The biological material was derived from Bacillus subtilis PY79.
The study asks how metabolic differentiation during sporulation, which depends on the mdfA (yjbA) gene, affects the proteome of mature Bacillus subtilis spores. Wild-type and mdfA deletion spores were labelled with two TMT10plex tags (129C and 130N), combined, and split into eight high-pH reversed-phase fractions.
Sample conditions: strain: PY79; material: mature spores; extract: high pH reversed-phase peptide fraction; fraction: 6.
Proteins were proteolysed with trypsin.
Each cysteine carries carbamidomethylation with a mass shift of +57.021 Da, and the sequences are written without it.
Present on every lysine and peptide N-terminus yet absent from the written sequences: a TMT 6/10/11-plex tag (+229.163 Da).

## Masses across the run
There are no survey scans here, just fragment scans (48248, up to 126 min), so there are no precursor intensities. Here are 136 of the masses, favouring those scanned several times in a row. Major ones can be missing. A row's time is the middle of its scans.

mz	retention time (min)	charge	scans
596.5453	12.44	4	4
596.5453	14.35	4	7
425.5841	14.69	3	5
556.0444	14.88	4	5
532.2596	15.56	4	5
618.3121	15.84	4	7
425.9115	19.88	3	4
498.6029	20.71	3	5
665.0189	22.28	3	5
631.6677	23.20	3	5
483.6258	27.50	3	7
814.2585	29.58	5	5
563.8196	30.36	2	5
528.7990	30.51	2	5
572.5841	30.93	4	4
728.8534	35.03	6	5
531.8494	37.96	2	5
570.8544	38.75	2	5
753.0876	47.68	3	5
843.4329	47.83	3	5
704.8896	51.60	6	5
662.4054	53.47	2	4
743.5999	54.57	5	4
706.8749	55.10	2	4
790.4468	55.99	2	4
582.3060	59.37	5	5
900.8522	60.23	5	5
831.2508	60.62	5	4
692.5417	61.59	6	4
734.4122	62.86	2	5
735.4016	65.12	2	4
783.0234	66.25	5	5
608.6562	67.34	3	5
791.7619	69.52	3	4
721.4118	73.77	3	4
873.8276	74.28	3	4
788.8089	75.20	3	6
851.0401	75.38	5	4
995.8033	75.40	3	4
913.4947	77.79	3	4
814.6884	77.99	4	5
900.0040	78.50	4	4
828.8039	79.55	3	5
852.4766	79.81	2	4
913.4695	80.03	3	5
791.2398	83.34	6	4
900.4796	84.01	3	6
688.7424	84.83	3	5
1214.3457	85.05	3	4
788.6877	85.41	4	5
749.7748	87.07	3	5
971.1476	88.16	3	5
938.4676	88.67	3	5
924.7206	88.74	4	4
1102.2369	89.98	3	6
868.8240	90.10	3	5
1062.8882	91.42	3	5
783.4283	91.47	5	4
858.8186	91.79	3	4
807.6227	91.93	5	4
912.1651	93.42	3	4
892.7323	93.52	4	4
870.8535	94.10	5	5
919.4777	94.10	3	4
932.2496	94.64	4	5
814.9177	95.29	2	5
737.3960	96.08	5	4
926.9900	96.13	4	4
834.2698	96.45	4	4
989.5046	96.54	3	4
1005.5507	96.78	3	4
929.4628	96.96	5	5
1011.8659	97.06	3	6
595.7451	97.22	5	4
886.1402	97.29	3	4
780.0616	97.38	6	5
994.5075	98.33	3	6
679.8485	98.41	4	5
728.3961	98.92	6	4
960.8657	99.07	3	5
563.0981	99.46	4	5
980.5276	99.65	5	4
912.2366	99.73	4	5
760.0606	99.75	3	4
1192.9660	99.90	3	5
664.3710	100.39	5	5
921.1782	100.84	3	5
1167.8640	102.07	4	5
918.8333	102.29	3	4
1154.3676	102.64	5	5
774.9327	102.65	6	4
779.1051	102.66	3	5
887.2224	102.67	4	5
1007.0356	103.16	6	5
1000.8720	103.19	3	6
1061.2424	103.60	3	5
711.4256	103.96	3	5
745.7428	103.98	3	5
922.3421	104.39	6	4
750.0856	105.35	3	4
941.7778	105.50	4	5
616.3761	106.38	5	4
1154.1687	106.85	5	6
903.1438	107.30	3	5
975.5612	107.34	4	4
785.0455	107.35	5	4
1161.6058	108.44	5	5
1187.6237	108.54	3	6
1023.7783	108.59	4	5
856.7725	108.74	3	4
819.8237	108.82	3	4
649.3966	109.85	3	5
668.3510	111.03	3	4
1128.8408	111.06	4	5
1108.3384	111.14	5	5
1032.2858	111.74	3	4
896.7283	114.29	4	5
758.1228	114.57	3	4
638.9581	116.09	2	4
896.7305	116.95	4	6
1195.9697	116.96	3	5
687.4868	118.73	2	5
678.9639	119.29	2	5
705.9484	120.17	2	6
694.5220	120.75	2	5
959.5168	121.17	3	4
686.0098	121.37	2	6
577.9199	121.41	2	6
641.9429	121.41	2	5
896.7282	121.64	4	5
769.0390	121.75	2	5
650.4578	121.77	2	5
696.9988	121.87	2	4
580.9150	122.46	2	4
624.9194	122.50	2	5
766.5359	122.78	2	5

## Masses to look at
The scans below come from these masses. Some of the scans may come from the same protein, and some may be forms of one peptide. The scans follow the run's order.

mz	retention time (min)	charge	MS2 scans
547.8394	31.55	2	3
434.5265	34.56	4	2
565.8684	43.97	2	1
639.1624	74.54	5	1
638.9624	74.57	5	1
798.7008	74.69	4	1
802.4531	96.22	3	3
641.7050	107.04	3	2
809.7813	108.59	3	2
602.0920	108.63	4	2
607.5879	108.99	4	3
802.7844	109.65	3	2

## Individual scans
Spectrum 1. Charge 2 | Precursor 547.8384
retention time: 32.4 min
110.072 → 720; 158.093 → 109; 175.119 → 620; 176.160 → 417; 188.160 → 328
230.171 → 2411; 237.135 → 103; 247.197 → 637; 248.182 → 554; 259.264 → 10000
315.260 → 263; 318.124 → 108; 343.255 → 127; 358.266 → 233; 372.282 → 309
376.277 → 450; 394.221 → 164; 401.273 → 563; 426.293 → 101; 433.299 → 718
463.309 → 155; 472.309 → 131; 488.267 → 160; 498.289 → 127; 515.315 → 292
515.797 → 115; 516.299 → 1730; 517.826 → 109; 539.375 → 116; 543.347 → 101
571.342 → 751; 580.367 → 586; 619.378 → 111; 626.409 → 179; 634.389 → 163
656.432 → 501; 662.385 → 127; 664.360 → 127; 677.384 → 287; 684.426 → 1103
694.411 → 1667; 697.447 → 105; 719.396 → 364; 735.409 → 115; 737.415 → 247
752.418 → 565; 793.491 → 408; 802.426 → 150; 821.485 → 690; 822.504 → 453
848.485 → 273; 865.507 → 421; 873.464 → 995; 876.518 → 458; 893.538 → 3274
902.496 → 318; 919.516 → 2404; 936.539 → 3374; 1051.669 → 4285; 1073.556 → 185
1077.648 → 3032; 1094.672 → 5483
First choice: IGGNLHVR
Posterior probability: 90%
Source protein: Protein-arginine kinase activator protein (mcsA, P37569)
Marked peaks:
1094.672  p
230.171  cleaved tag
684.426  b5
571.342  b4
110.072  H immonium
821.485  b6
175.119  y1
752.418  y7
656.432  a5
793.491  a6
372.282  a2
315.260  a1
394.221  y3-NH3
343.255  b1
158.093  y1-NH3
543.347  a4

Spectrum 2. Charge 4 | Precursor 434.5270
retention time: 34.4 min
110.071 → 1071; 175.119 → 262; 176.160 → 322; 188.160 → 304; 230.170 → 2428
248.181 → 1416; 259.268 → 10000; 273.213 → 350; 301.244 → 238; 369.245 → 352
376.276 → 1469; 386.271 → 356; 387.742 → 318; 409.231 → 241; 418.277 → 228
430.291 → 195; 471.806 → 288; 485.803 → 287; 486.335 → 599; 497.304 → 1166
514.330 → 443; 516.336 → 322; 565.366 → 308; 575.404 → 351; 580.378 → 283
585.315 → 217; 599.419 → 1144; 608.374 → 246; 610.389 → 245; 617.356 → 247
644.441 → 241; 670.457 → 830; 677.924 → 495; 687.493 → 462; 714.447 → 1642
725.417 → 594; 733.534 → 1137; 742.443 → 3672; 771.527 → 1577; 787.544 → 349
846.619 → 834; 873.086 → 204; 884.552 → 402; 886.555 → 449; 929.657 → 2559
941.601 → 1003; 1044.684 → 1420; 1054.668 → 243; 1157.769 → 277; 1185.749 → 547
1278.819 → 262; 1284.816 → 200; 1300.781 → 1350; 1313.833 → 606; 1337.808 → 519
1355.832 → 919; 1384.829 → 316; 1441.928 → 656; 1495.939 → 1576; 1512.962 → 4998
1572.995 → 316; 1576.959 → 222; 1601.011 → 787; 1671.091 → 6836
First choice: RQIDM(ox)LKK
Posterior probability: 98%
Source protein: Protein-arginine kinase activator protein (mcsA, P37569)
Marked peaks:
742.443  b4
929.657  y4-CH4SO
230.170  cleaved tag
714.447  a4
376.276  y1
1044.684  y5-CH4SO
497.304  b2-NH3
599.419  a3
733.534  y2
846.619  y3
486.335  a2
725.417  b4-NH3
514.330  b2
386.271  b1
1157.769  y6-CH4SO
610.389  b3-NH3

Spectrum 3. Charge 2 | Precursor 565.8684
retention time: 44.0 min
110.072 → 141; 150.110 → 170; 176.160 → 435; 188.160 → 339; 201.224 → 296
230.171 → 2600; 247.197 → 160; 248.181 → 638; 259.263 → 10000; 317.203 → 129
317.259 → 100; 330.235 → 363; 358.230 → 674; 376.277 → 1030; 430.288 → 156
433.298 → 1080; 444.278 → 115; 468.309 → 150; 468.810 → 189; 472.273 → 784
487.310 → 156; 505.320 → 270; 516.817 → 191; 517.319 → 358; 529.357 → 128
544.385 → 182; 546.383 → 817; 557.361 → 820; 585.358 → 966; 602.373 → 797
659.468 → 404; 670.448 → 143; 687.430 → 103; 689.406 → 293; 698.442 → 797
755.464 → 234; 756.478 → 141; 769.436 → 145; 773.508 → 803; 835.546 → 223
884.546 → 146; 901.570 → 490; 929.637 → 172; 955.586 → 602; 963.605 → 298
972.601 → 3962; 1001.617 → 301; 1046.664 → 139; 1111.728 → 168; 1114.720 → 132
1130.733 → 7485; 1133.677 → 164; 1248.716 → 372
First choice: AGNLLGK
Posterior probability: 98%
Source protein: Glycerol-3-phosphate dehydrogenase [NAD(P)+] (gpsA, P46919)
Marked peaks:
1130.733  p
230.171  cleaved tag
433.298  y2
376.277  y1
585.358  b4
557.361  p-NH3(2+)
546.383  y3
773.508  y5
698.442  b5
472.273  b3
358.230  b2
659.468  y4
330.235  y4(2+)
755.464  b6
670.448  a5
756.478  y5-NH3
529.357  y3-NH3
444.278  a3

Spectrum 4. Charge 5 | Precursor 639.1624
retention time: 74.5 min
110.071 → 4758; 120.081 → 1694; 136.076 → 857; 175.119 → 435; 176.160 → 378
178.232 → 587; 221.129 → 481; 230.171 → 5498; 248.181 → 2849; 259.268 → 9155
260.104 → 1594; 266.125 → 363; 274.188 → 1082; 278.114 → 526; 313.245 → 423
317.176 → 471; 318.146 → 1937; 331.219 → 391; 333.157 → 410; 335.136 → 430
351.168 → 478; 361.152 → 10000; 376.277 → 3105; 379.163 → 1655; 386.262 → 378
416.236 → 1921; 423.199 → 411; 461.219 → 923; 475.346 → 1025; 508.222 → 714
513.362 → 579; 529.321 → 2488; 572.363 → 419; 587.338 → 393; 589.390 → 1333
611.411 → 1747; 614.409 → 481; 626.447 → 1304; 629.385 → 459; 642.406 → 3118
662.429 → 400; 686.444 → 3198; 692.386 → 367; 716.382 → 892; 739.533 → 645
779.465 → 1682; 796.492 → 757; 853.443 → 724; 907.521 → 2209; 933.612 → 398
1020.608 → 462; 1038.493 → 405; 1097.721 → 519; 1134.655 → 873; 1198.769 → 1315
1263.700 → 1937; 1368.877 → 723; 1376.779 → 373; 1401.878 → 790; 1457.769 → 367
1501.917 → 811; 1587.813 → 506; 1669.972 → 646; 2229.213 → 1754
First choice: ADLIHQINELHENKDYLPNVK at M+1
Posterior probability: 95%
Source protein: Glycerol-3-phosphate dehydrogenase [NAD(P)+] (gpsA, P46919)
Marked peaks:
230.171  cleaved tag
110.071  H immonium
686.444  y4
642.406  b4
376.277  y1
529.321  b3
907.521  b6
1263.700  b9
416.236  b2
2229.213  b15
779.465  b5
589.390  y3
475.346  y2
716.382  int. ENKD
1134.655  b8
136.076  Y immonium
614.409  a4
1020.608  b7
572.363  y3-NH3
587.338  int. NKD
1376.779  b10

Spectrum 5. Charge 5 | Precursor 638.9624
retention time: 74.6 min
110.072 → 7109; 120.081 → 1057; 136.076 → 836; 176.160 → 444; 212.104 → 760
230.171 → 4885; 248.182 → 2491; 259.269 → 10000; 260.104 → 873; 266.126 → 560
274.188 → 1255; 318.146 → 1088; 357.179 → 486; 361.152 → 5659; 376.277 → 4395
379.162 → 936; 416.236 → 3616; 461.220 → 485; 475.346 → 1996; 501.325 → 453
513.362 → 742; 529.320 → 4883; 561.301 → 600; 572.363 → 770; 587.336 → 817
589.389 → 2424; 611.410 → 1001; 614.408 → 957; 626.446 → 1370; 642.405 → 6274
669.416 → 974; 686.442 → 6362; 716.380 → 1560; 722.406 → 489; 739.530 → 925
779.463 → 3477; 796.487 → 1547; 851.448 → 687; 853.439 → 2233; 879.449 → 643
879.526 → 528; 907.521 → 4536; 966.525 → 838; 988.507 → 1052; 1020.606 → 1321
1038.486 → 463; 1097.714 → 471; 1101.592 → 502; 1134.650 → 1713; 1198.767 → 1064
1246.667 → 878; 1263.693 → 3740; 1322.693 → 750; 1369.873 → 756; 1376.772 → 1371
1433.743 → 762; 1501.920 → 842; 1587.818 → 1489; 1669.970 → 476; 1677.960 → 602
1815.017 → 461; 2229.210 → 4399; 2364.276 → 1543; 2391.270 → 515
First choice: ADLIHQINELHENKDYLPNVK
Posterior probability: 99%
Source protein: Glycerol-3-phosphate dehydrogenase [NAD(P)+] (gpsA, P46919)
Marked peaks:
110.072  H immonium
686.442  y4
642.405  b4
230.171  cleaved tag
529.320  b3
907.521  b6
2229.210  b15
376.277  y1
1263.693  b9
416.236  b2
779.463  b5
589.389  y3
475.346  y2
1134.650  b8
716.380  int. ENKD
1376.772  b10
1020.606  b7
669.416  y4-NH3
614.408  a4
1246.667  b9-NH3
136.076  Y immonium
587.336  int. NKD
572.363  y3-NH3
212.104  int. PN
1677.960  y10
266.126  int. HQ
879.526  a6
357.179  int. INE
1815.017  y11
501.325  a3

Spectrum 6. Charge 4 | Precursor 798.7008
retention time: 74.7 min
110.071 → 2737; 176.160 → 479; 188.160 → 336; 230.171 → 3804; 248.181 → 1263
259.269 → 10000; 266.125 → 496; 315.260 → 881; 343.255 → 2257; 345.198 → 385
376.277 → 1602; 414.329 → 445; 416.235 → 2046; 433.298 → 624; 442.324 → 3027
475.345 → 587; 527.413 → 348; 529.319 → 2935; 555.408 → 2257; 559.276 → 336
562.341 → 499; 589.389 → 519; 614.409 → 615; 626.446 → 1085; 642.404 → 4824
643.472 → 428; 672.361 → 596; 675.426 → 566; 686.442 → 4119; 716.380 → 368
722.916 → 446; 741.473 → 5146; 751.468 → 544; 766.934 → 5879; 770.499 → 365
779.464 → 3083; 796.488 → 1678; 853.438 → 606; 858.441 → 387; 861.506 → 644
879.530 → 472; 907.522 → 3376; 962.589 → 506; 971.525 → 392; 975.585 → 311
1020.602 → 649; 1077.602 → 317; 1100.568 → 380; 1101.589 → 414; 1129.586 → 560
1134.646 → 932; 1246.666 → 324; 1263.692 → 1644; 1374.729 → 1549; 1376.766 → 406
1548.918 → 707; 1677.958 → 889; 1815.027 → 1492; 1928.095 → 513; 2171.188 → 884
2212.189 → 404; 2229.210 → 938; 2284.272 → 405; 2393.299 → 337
First choice: ADLIHQINELHENKDYLPNVK at M+1
Posterior probability: 99%
Source protein: Glycerol-3-phosphate dehydrogenase [NAD(P)+] (gpsA, P46919)
Marked peaks:
642.404  b4
686.442  y4
230.171  cleaved tag
907.522  b6
779.464  b5
529.319  b3
110.071  H immonium
416.235  b2
1263.692  b9
376.277  y1
1815.027  y11
2229.210  b15
1134.646  b8
1677.958  y10
2171.188  y14
1548.918  y9
1020.602  b7
614.409  a4
475.345  y2
751.468  a5
589.389  y3
1928.095  y12
962.589  y6
266.125  int. HQ
879.530  a6
1376.766  b10
2284.272  y15
2212.189  b15-NH3
716.380  int. ENKD
1246.666  b9-NH3

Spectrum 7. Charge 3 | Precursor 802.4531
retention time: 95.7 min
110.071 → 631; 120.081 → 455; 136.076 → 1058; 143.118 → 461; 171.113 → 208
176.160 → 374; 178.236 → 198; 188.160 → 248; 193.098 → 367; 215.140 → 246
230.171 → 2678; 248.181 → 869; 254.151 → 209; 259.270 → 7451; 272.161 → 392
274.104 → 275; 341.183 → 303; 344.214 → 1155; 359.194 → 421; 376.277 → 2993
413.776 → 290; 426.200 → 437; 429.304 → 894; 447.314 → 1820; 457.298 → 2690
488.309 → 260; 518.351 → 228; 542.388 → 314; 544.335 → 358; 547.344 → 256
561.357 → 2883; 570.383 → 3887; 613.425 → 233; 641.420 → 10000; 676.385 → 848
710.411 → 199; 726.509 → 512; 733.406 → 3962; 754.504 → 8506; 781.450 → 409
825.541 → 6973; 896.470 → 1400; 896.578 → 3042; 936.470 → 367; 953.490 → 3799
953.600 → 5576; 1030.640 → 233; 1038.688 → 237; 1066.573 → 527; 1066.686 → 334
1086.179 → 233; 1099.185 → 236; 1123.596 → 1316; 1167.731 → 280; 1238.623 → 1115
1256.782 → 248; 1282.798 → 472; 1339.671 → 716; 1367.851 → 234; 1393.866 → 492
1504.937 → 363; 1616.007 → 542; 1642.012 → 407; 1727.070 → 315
First choice: NIIALAAGITDGLGYGDNAK
Posterior probability: 99%
Source protein: Glycerol-3-phosphate dehydrogenase [NAD(P)+] (gpsA, P46919)
Marked peaks:
641.420  b4
754.504  b5
825.541  b6
953.600  b8
733.406  y5
570.383  b3
953.490  y7
896.578  b7
376.277  y1
561.357  y3
457.298  b2
230.171  cleaved tag
447.314  y2
896.470  y6
1123.596  y9
344.214  b1
1238.623  y10
136.076  Y immonium
429.304  a2
676.385  y4
1339.671  y11
1066.573  y8
726.509  a5
143.118  int. GI-CO
272.161  int. GIT
936.470  y7-NH3
544.335  y3-NH3
1066.686  b9
542.388  a3
1167.731  b10
274.104  int. TDG
215.140  int. IT
1038.688  a9
613.425  a4
254.151  int. GIT-H2O
171.113  int. GI

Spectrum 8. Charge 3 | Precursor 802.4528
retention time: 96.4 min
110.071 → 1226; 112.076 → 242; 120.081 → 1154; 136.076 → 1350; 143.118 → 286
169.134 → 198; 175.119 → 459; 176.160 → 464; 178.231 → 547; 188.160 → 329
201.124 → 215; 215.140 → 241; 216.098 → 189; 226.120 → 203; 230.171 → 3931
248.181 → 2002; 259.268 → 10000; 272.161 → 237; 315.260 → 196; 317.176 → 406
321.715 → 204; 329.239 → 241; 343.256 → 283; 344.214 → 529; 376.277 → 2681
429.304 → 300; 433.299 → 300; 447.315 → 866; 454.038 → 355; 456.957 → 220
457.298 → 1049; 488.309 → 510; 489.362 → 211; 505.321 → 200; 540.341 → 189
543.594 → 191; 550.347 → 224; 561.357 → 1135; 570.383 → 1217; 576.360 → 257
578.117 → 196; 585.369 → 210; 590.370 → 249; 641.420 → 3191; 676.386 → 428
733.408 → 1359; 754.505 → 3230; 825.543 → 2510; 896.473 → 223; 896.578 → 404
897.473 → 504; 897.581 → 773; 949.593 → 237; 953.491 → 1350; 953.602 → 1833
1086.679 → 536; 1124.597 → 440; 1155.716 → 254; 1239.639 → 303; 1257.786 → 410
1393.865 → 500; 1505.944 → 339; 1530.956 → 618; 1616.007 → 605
The same precursor as scan 7. Shared peaks include scan 7's b8, y1, y2, y3, y4, y5, y6 and y7.
First choice: NIIALAAGITDGLGYGDNAK
Posterior probability: 99%
Source protein: Glycerol-3-phosphate dehydrogenase [NAD(P)+] (gpsA, P46919)
Marked peaks:
230.171  cleaved tag
754.505  b5
641.420  b4
376.277  y1
825.543  b6
953.602  b8
733.408  y5
136.076  Y immonium
953.491  y7
570.383  b3
561.357  y3
457.298  b2
447.315  y2
344.214  b1
676.386  y4
896.578  b7
429.304  a2
215.140  int. IT
272.161  int. GIT
896.473  y6

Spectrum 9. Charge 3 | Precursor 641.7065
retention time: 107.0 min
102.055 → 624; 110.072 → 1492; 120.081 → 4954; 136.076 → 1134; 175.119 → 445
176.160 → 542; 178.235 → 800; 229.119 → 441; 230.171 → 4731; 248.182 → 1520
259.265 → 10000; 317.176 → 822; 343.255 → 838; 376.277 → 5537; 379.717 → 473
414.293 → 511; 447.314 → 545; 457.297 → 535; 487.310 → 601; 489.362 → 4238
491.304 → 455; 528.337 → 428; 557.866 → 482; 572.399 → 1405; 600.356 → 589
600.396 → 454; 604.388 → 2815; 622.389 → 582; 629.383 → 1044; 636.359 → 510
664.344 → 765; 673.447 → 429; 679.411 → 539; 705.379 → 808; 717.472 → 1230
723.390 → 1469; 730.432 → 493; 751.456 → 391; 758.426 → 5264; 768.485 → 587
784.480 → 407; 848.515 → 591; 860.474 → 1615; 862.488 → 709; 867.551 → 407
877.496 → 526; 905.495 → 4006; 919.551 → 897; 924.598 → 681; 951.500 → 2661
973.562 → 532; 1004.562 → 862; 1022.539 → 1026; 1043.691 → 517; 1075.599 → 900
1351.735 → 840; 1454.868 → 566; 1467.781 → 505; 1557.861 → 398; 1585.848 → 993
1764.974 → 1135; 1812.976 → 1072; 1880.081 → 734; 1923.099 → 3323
First choice: LATNEFVAMLDLK
Posterior probability: 99%
Source protein: Purine nucleoside transport protein NupG (nupG, P42312)
Marked peaks:
376.277  y1
758.426  b5
120.081  F immonium
230.171  cleaved tag
489.362  y2
905.495  b6
1923.099  p
604.388  y3
717.472  y4
629.383  b4
1075.599  b8
919.551  y6
1004.562  b7
343.255  b1
102.055  E immonium
848.515  y5
877.496  a6
414.293  b2
730.432  a5

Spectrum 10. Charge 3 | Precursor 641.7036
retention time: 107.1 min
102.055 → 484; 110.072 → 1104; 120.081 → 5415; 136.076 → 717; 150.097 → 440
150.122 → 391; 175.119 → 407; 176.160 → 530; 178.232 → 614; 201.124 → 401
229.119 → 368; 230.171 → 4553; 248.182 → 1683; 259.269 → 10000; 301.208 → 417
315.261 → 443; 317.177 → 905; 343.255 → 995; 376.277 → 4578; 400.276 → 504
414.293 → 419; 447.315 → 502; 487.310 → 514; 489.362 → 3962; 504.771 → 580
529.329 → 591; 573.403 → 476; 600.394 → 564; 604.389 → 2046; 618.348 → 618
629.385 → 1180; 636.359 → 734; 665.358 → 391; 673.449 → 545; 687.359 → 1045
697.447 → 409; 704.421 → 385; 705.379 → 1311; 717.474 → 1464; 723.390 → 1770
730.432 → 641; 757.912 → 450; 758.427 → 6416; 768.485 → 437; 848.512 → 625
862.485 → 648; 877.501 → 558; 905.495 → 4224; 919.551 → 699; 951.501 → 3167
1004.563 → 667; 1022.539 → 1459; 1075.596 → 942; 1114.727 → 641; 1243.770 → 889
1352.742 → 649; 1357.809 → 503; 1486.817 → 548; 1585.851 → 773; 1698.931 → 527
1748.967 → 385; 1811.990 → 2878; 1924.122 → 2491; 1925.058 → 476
The same precursor as scan 9 and at about the same time. Recurring here: scan 9's b7, b8, y1, y2, y3, y4, y5 and y6.
First choice: LATNEFVAMLDLK
Posterior probability: 99%
Source protein: Purine nucleoside transport protein NupG (nupG, P42312)
Marked peaks:
758.427  b5
120.081  F immonium
376.277  y1
230.171  cleaved tag
905.495  b6
489.362  y2
604.389  y3
717.474  y4
629.385  b4
343.255  b1
1075.596  b8
919.551  y6
1004.563  b7
730.432  a5
848.512  y5
877.501  a6
102.055  E immonium
315.261  a1
414.293  b2

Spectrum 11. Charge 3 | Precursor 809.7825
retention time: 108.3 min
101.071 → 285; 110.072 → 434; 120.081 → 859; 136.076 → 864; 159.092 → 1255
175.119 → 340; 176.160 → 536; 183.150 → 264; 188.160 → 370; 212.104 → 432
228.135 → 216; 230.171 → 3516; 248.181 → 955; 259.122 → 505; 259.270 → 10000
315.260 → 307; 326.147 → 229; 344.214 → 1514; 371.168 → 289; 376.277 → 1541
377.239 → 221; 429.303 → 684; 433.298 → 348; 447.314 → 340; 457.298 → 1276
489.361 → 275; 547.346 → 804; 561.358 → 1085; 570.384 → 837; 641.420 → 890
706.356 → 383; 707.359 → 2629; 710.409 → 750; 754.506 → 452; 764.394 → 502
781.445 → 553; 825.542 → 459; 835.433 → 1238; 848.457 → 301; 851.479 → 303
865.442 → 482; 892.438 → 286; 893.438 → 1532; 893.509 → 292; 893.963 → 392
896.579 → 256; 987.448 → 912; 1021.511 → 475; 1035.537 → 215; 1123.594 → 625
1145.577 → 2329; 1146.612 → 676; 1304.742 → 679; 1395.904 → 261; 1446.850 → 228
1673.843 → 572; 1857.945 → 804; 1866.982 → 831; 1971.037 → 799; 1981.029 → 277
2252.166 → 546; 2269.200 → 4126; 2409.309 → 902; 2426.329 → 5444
Relative to scan 7, this peptide measures about 21.99 Da heavier. Recurring here: scan 7's b4, b5, b6, b7, y1, y2, y3 and y9.
First choice: NIIALAAGITDGLGYGDNAK with a sodium ion in place of a proton (+21.982 Da) (unlocalised)
Posterior probability: 90%
Source protein: Glycerol-3-phosphate dehydrogenase [NAD(P)+] (gpsA, P46919)
Marked peaks:
230.171  cleaved tag
376.277  y1
344.214  b1
457.298  b2
561.358  y3
641.420  b4
136.076  Y immonium
570.384  b3
1866.982  b17
1857.945  y17
1971.037  y18
429.303  a2
1304.742  b11
1123.594  y9
1673.843  y15
825.542  b6
754.506  b5
893.963  y16(2+)
447.314  y2
1981.029  b18
896.579  b7
228.135  int. GLG

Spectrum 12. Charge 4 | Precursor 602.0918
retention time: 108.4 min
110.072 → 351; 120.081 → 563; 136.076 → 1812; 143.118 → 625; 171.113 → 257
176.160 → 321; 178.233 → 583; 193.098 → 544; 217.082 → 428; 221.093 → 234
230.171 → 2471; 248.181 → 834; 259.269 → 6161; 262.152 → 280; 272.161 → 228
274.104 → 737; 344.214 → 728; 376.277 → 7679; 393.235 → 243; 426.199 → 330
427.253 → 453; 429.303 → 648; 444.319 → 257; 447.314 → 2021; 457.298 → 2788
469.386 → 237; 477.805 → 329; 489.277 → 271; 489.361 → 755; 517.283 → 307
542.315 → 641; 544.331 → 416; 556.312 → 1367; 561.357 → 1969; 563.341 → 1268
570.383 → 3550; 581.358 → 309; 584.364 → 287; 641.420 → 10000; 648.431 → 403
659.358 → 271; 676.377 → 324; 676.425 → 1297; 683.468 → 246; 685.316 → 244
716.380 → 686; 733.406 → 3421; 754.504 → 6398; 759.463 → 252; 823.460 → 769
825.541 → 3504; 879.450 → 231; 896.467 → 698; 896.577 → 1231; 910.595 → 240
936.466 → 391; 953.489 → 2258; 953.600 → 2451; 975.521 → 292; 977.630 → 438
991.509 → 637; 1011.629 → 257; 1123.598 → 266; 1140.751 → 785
The same neutral mass as scan 7, at another charge, but 13 min later. Recurring here: that scan's b8, y1, y2, y3, y5, y6, y7 and y9.
First choice: NIIALAAGITDGLGYGDNAK
Posterior probability: 99%
Source protein: Glycerol-3-phosphate dehydrogenase [NAD(P)+] (gpsA, P46919)
Marked peaks:
641.420  b4
376.277  y1
754.504  b5
570.383  b3
825.541  b6
733.406  y5
457.298  b2
230.171  cleaved tag
953.600  b8
953.489  y7
447.314  y2
561.357  y3
136.076  Y immonium
896.577  b7
274.104  int. TDG
344.214  b1
896.467  y6
716.380  y5-NH3
429.303  a2
143.118  int. GI-CO
193.098  int. GY-CO
217.082  int. TD
544.331  y3-NH3
936.466  y7-NH3
659.358  y4-NH3
1123.598  y9
171.113  int. GI
221.093  int. GY
879.450  y6-NH3
272.161  int. GIT

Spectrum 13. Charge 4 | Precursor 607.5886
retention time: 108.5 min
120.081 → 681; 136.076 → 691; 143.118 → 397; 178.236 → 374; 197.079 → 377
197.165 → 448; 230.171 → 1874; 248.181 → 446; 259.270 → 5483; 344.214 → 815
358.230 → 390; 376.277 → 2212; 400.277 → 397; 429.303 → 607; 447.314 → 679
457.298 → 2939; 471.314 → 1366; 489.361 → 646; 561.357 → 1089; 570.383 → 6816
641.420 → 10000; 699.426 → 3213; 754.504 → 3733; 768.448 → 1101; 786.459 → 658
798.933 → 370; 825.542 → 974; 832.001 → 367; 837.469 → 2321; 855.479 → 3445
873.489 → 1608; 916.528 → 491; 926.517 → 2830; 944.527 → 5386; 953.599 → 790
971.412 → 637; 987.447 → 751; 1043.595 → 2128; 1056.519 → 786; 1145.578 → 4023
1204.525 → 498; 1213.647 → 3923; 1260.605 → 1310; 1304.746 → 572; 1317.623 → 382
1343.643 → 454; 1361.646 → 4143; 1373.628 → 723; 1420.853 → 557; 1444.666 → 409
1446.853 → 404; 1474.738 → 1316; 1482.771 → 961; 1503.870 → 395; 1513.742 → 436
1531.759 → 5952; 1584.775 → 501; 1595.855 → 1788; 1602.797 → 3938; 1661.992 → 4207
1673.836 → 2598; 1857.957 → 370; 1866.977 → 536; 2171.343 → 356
Same neutral mass as scan 11, at another charge and at about the same time. The peaks in common include that scan's b6, b11, b17, y1, y2, y3, y15 and y17.
First choice: NIIALAAGITDGLGYGDNAK + a sodium ion in place of a proton (+21.982 Da) (site open)
Posterior probability: 90%
Source protein: Glycerol-3-phosphate dehydrogenase [NAD(P)+] (gpsA, P46919)
Marked peaks:
641.420  b4
570.383  b3
1531.759  y13
1361.646  y11
1602.797  y14
754.504  b5
457.298  b2
1673.836  y15
376.277  y1
230.171  cleaved tag
1474.738  y12
1260.605  y10
561.357  y3
825.542  b6
344.214  b1
953.599  b8
136.076  Y immonium
447.314  y2
429.303  a2
1304.746  b11
1866.977  b17
1584.775  y14-H2O
1343.643  y11-H2O
1513.742  y13-H2O
1857.957  y17

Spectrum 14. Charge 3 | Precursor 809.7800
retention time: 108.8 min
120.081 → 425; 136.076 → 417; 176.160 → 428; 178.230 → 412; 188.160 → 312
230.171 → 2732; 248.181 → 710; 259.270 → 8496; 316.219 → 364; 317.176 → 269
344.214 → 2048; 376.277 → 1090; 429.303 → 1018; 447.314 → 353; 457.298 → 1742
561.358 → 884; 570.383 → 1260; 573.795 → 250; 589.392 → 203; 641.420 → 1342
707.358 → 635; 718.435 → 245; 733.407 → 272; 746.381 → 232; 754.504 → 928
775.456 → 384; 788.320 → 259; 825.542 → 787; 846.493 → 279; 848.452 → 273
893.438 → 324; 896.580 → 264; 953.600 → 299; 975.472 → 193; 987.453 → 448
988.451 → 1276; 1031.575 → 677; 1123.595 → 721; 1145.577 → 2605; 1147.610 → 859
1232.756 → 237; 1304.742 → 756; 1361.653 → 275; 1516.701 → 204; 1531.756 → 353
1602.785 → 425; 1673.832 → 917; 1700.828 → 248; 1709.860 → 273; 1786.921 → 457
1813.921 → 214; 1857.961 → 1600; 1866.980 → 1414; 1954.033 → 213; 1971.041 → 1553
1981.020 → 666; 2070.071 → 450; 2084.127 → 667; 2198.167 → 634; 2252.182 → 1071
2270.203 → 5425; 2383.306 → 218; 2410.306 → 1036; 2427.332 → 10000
The same neutral mass as scan 13, in a different charge state and at about the same time. Shared peaks include that scan's y1, y2, y3, y11, y13, y14, y15 and y17.
First choice: NIIALAAGITDGLGYGDNAK plus a sodium ion in place of a proton (+21.982 Da), site not determined
Posterior probability: 90%
Source protein: Glycerol-3-phosphate dehydrogenase [NAD(P)+] (gpsA, P46919)
Marked peaks:
2427.332  p
230.171  cleaved tag
344.214  b1
457.298  b2
1857.961  y17
1971.041  y18
1866.980  b17
641.420  b4
570.383  b3
376.277  y1
429.303  a2
754.504  b5
1673.832  y15
561.358  y3
825.542  b6
1304.742  b11
1123.595  y9
2084.127  y19
1981.020  b18
1786.921  y16
1602.785  y14
136.076  Y immonium
316.219  a1
447.314  y2
1531.756  y13
953.600  b8
1361.653  y11
733.407  y5
896.580  b7

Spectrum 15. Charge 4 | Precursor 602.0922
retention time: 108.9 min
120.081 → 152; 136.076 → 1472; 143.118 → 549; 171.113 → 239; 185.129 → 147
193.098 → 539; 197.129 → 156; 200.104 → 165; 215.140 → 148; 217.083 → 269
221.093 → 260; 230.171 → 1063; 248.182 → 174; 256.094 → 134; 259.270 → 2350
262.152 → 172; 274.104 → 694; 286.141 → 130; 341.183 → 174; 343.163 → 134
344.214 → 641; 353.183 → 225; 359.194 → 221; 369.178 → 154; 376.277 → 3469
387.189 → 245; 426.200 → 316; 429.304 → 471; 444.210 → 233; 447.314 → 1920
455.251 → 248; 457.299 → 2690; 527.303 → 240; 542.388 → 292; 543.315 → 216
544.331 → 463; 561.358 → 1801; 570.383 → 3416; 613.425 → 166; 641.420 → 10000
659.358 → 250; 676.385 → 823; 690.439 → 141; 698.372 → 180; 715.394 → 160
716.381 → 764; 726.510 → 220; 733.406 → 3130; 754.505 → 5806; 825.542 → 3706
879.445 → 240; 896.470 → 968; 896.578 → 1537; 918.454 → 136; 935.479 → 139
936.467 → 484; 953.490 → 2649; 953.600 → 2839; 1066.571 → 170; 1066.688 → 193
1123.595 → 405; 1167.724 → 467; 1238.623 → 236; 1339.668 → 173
The same precursor as scan 12. Recurring here: that scan's b8, y1, y2, y3, y5, y6, y7 and y9.
First choice: NIIALAAGITDGLGYGDNAK
Posterior probability: 99%
Source protein: Glycerol-3-phosphate dehydrogenase [NAD(P)+] (gpsA, P46919)
Marked peaks:
641.420  b4
754.505  b5
825.542  b6
376.277  y1
570.383  b3
733.406  y5
953.600  b8
457.299  b2
953.490  y7
447.314  y2
561.358  y3
896.578  b7
136.076  Y immonium
230.171  cleaved tag
896.470  y6
676.385  y4
716.381  y5-NH3
274.104  int. TDG
344.214  b1
143.118  int. GI-CO
193.098  int. GY-CO
936.467  y7-NH3
429.304  a2
1167.724  b10
544.331  y3-NH3
1123.595  y9
542.388  a3
217.083  int. TD
221.093  int. GY
659.358  y4-NH3
387.189  int. GITD
879.445  y6-NH3
171.113  int. GI
1238.623  y10
726.510  a5
1066.688  b9
1339.668  y11
1066.571  y8
613.425  a4
200.104  int. AAG
715.394  y5-H2O
197.129  int. IT-H2O
215.140  int. IT
185.129  int. IA
935.479  y7-H2O
256.094  int. TDG-H2O
343.163  int. DGLG
286.141  int. DGL

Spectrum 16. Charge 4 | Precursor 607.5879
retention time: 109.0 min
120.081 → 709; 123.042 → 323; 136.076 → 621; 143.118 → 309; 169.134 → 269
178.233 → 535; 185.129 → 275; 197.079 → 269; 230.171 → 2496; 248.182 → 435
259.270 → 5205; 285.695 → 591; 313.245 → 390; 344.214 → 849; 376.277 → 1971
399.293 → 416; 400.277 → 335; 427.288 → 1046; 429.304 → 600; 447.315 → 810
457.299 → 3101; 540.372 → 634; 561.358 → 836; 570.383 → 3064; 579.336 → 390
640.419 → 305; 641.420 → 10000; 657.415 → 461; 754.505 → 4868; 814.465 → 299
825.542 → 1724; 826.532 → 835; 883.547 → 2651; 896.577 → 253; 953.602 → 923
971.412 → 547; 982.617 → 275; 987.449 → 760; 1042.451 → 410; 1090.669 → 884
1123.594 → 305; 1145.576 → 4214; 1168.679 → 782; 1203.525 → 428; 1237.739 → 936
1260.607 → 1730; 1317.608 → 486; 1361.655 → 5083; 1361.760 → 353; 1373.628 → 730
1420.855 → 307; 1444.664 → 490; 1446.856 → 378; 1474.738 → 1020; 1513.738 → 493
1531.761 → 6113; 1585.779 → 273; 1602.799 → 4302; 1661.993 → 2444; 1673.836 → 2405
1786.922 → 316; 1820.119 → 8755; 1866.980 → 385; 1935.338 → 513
Same precursor as scan 13. Shared peaks include that scan's y2, y3, y10, y11, y12, y13, y14 and y15.
First choice: NIIALAAGITDGLGYGDNAK, carrying a sodium ion in place of a proton (+21.982 Da) at an undetermined site
Posterior probability: 90%
Source protein: Glycerol-3-phosphate dehydrogenase [NAD(P)+] (gpsA, P46919)
Marked peaks:
641.420  b4
1531.761  y13
1361.655  y11
754.505  b5
1602.799  y14
457.299  b2
570.383  b3
230.171  cleaved tag
1673.836  y15
376.277  y1
1260.607  y10
825.542  b6
1474.738  y12
953.602  b8
344.214  b1
561.358  y3
447.315  y2
136.076  Y immonium
429.304  a2
1513.738  y13-H2O
1866.980  b17
1361.760  b12
1786.922  y16
1123.594  y9
185.129  int. IA
1585.779  y14-NH3
896.577  b7

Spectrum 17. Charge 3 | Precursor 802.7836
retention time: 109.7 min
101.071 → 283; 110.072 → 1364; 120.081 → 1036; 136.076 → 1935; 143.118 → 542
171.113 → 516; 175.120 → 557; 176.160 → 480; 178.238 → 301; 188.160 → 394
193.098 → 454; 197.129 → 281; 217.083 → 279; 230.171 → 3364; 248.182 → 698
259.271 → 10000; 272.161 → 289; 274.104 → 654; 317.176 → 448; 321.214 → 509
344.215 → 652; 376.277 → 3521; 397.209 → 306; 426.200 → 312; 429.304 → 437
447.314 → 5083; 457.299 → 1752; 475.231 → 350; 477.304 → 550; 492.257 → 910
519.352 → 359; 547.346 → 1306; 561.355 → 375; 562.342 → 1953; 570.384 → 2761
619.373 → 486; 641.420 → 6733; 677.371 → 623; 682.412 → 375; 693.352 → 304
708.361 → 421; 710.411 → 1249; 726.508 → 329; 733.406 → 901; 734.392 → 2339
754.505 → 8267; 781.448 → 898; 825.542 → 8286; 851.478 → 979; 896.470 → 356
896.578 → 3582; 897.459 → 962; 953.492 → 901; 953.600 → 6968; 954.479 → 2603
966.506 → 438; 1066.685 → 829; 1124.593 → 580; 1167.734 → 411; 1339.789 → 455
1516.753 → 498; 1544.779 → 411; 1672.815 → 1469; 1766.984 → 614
Relative to scan 15, the neutral mass is about 0.99 Da heavier. Shared peaks include that scan's b5, b6, b7, b8, b9, b10, y1 and y2. Moved by the same mass: that scan's y3 to 562.342, y4 to 677.371, y5 to 734.392, y6 to 897.459, y7 to 954.479.
First choice: NIIALAAGITDGLGYGDN(deam)AK
Posterior probability: 99%
Source protein: Glycerol-3-phosphate dehydrogenase [NAD(P)+] (gpsA, P46919)
Marked peaks:
825.542  b6
754.505  b5
953.600  b8
641.420  b4
447.314  y2
896.578  b7
376.277  y1
230.171  cleaved tag
570.384  b3
954.479  y7
734.392  y5
562.342  y3
136.076  Y immonium
457.299  b2
897.459  y6
1066.685  b9
274.104  int. TDG
344.215  b1
677.371  y4
1124.593  y9
143.118  int. GI-CO
171.113  int. GI
1339.789  b12
429.304  a2
1167.734  b10
726.508  a5
272.161  int. GIT
217.083  int. TD

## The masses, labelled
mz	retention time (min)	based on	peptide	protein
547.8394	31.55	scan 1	IGGNLHVR	mcsA
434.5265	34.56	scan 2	RQIDM(ox)LKK	mcsA
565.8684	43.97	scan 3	AGNLLGK	gpsA
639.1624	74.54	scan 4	ADLIHQINELHENKDYLPNVK at M+1	gpsA
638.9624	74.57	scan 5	ADLIHQINELHENKDYLPNVK	gpsA
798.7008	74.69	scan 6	ADLIHQINELHENKDYLPNVK at M+1	gpsA
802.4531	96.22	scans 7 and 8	NIIALAAGITDGLGYGDNAK	gpsA
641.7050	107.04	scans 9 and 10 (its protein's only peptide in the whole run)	LATNEFVAMLDLK	nupG (rests on one peptide)
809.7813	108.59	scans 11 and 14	NIIALAAGITDGLGYGDNAK with a sodium ion in place of a proton (+21.982 Da); the site is not settled	gpsA
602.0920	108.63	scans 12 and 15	NIIALAAGITDGLGYGDNAK	gpsA
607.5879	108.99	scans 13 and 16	NIIALAAGITDGLGYGDNAK and a sodium ion in place of a proton (+21.982 Da), position not fixed by the fragments	gpsA
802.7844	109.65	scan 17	NIIALAAGITDGLGYGDN(deam)AK	gpsA

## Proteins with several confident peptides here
- Scans 1 and 2: 2 peptides of Protein-arginine kinase activator protein (mcsA, P37569). These scans cover residues 132-147 of its 185 residues.
- Scans 3, 4, 5, 6, 7, 8, 11, 12, 13, 14, 15, 16 and 17: 3 peptides of Glycerol-3-phosphate dehydrogenase [NAD(P)+] (gpsA, P46919). These scans cover residues 34-54, 193-212 and 260-266 of its 345 residues.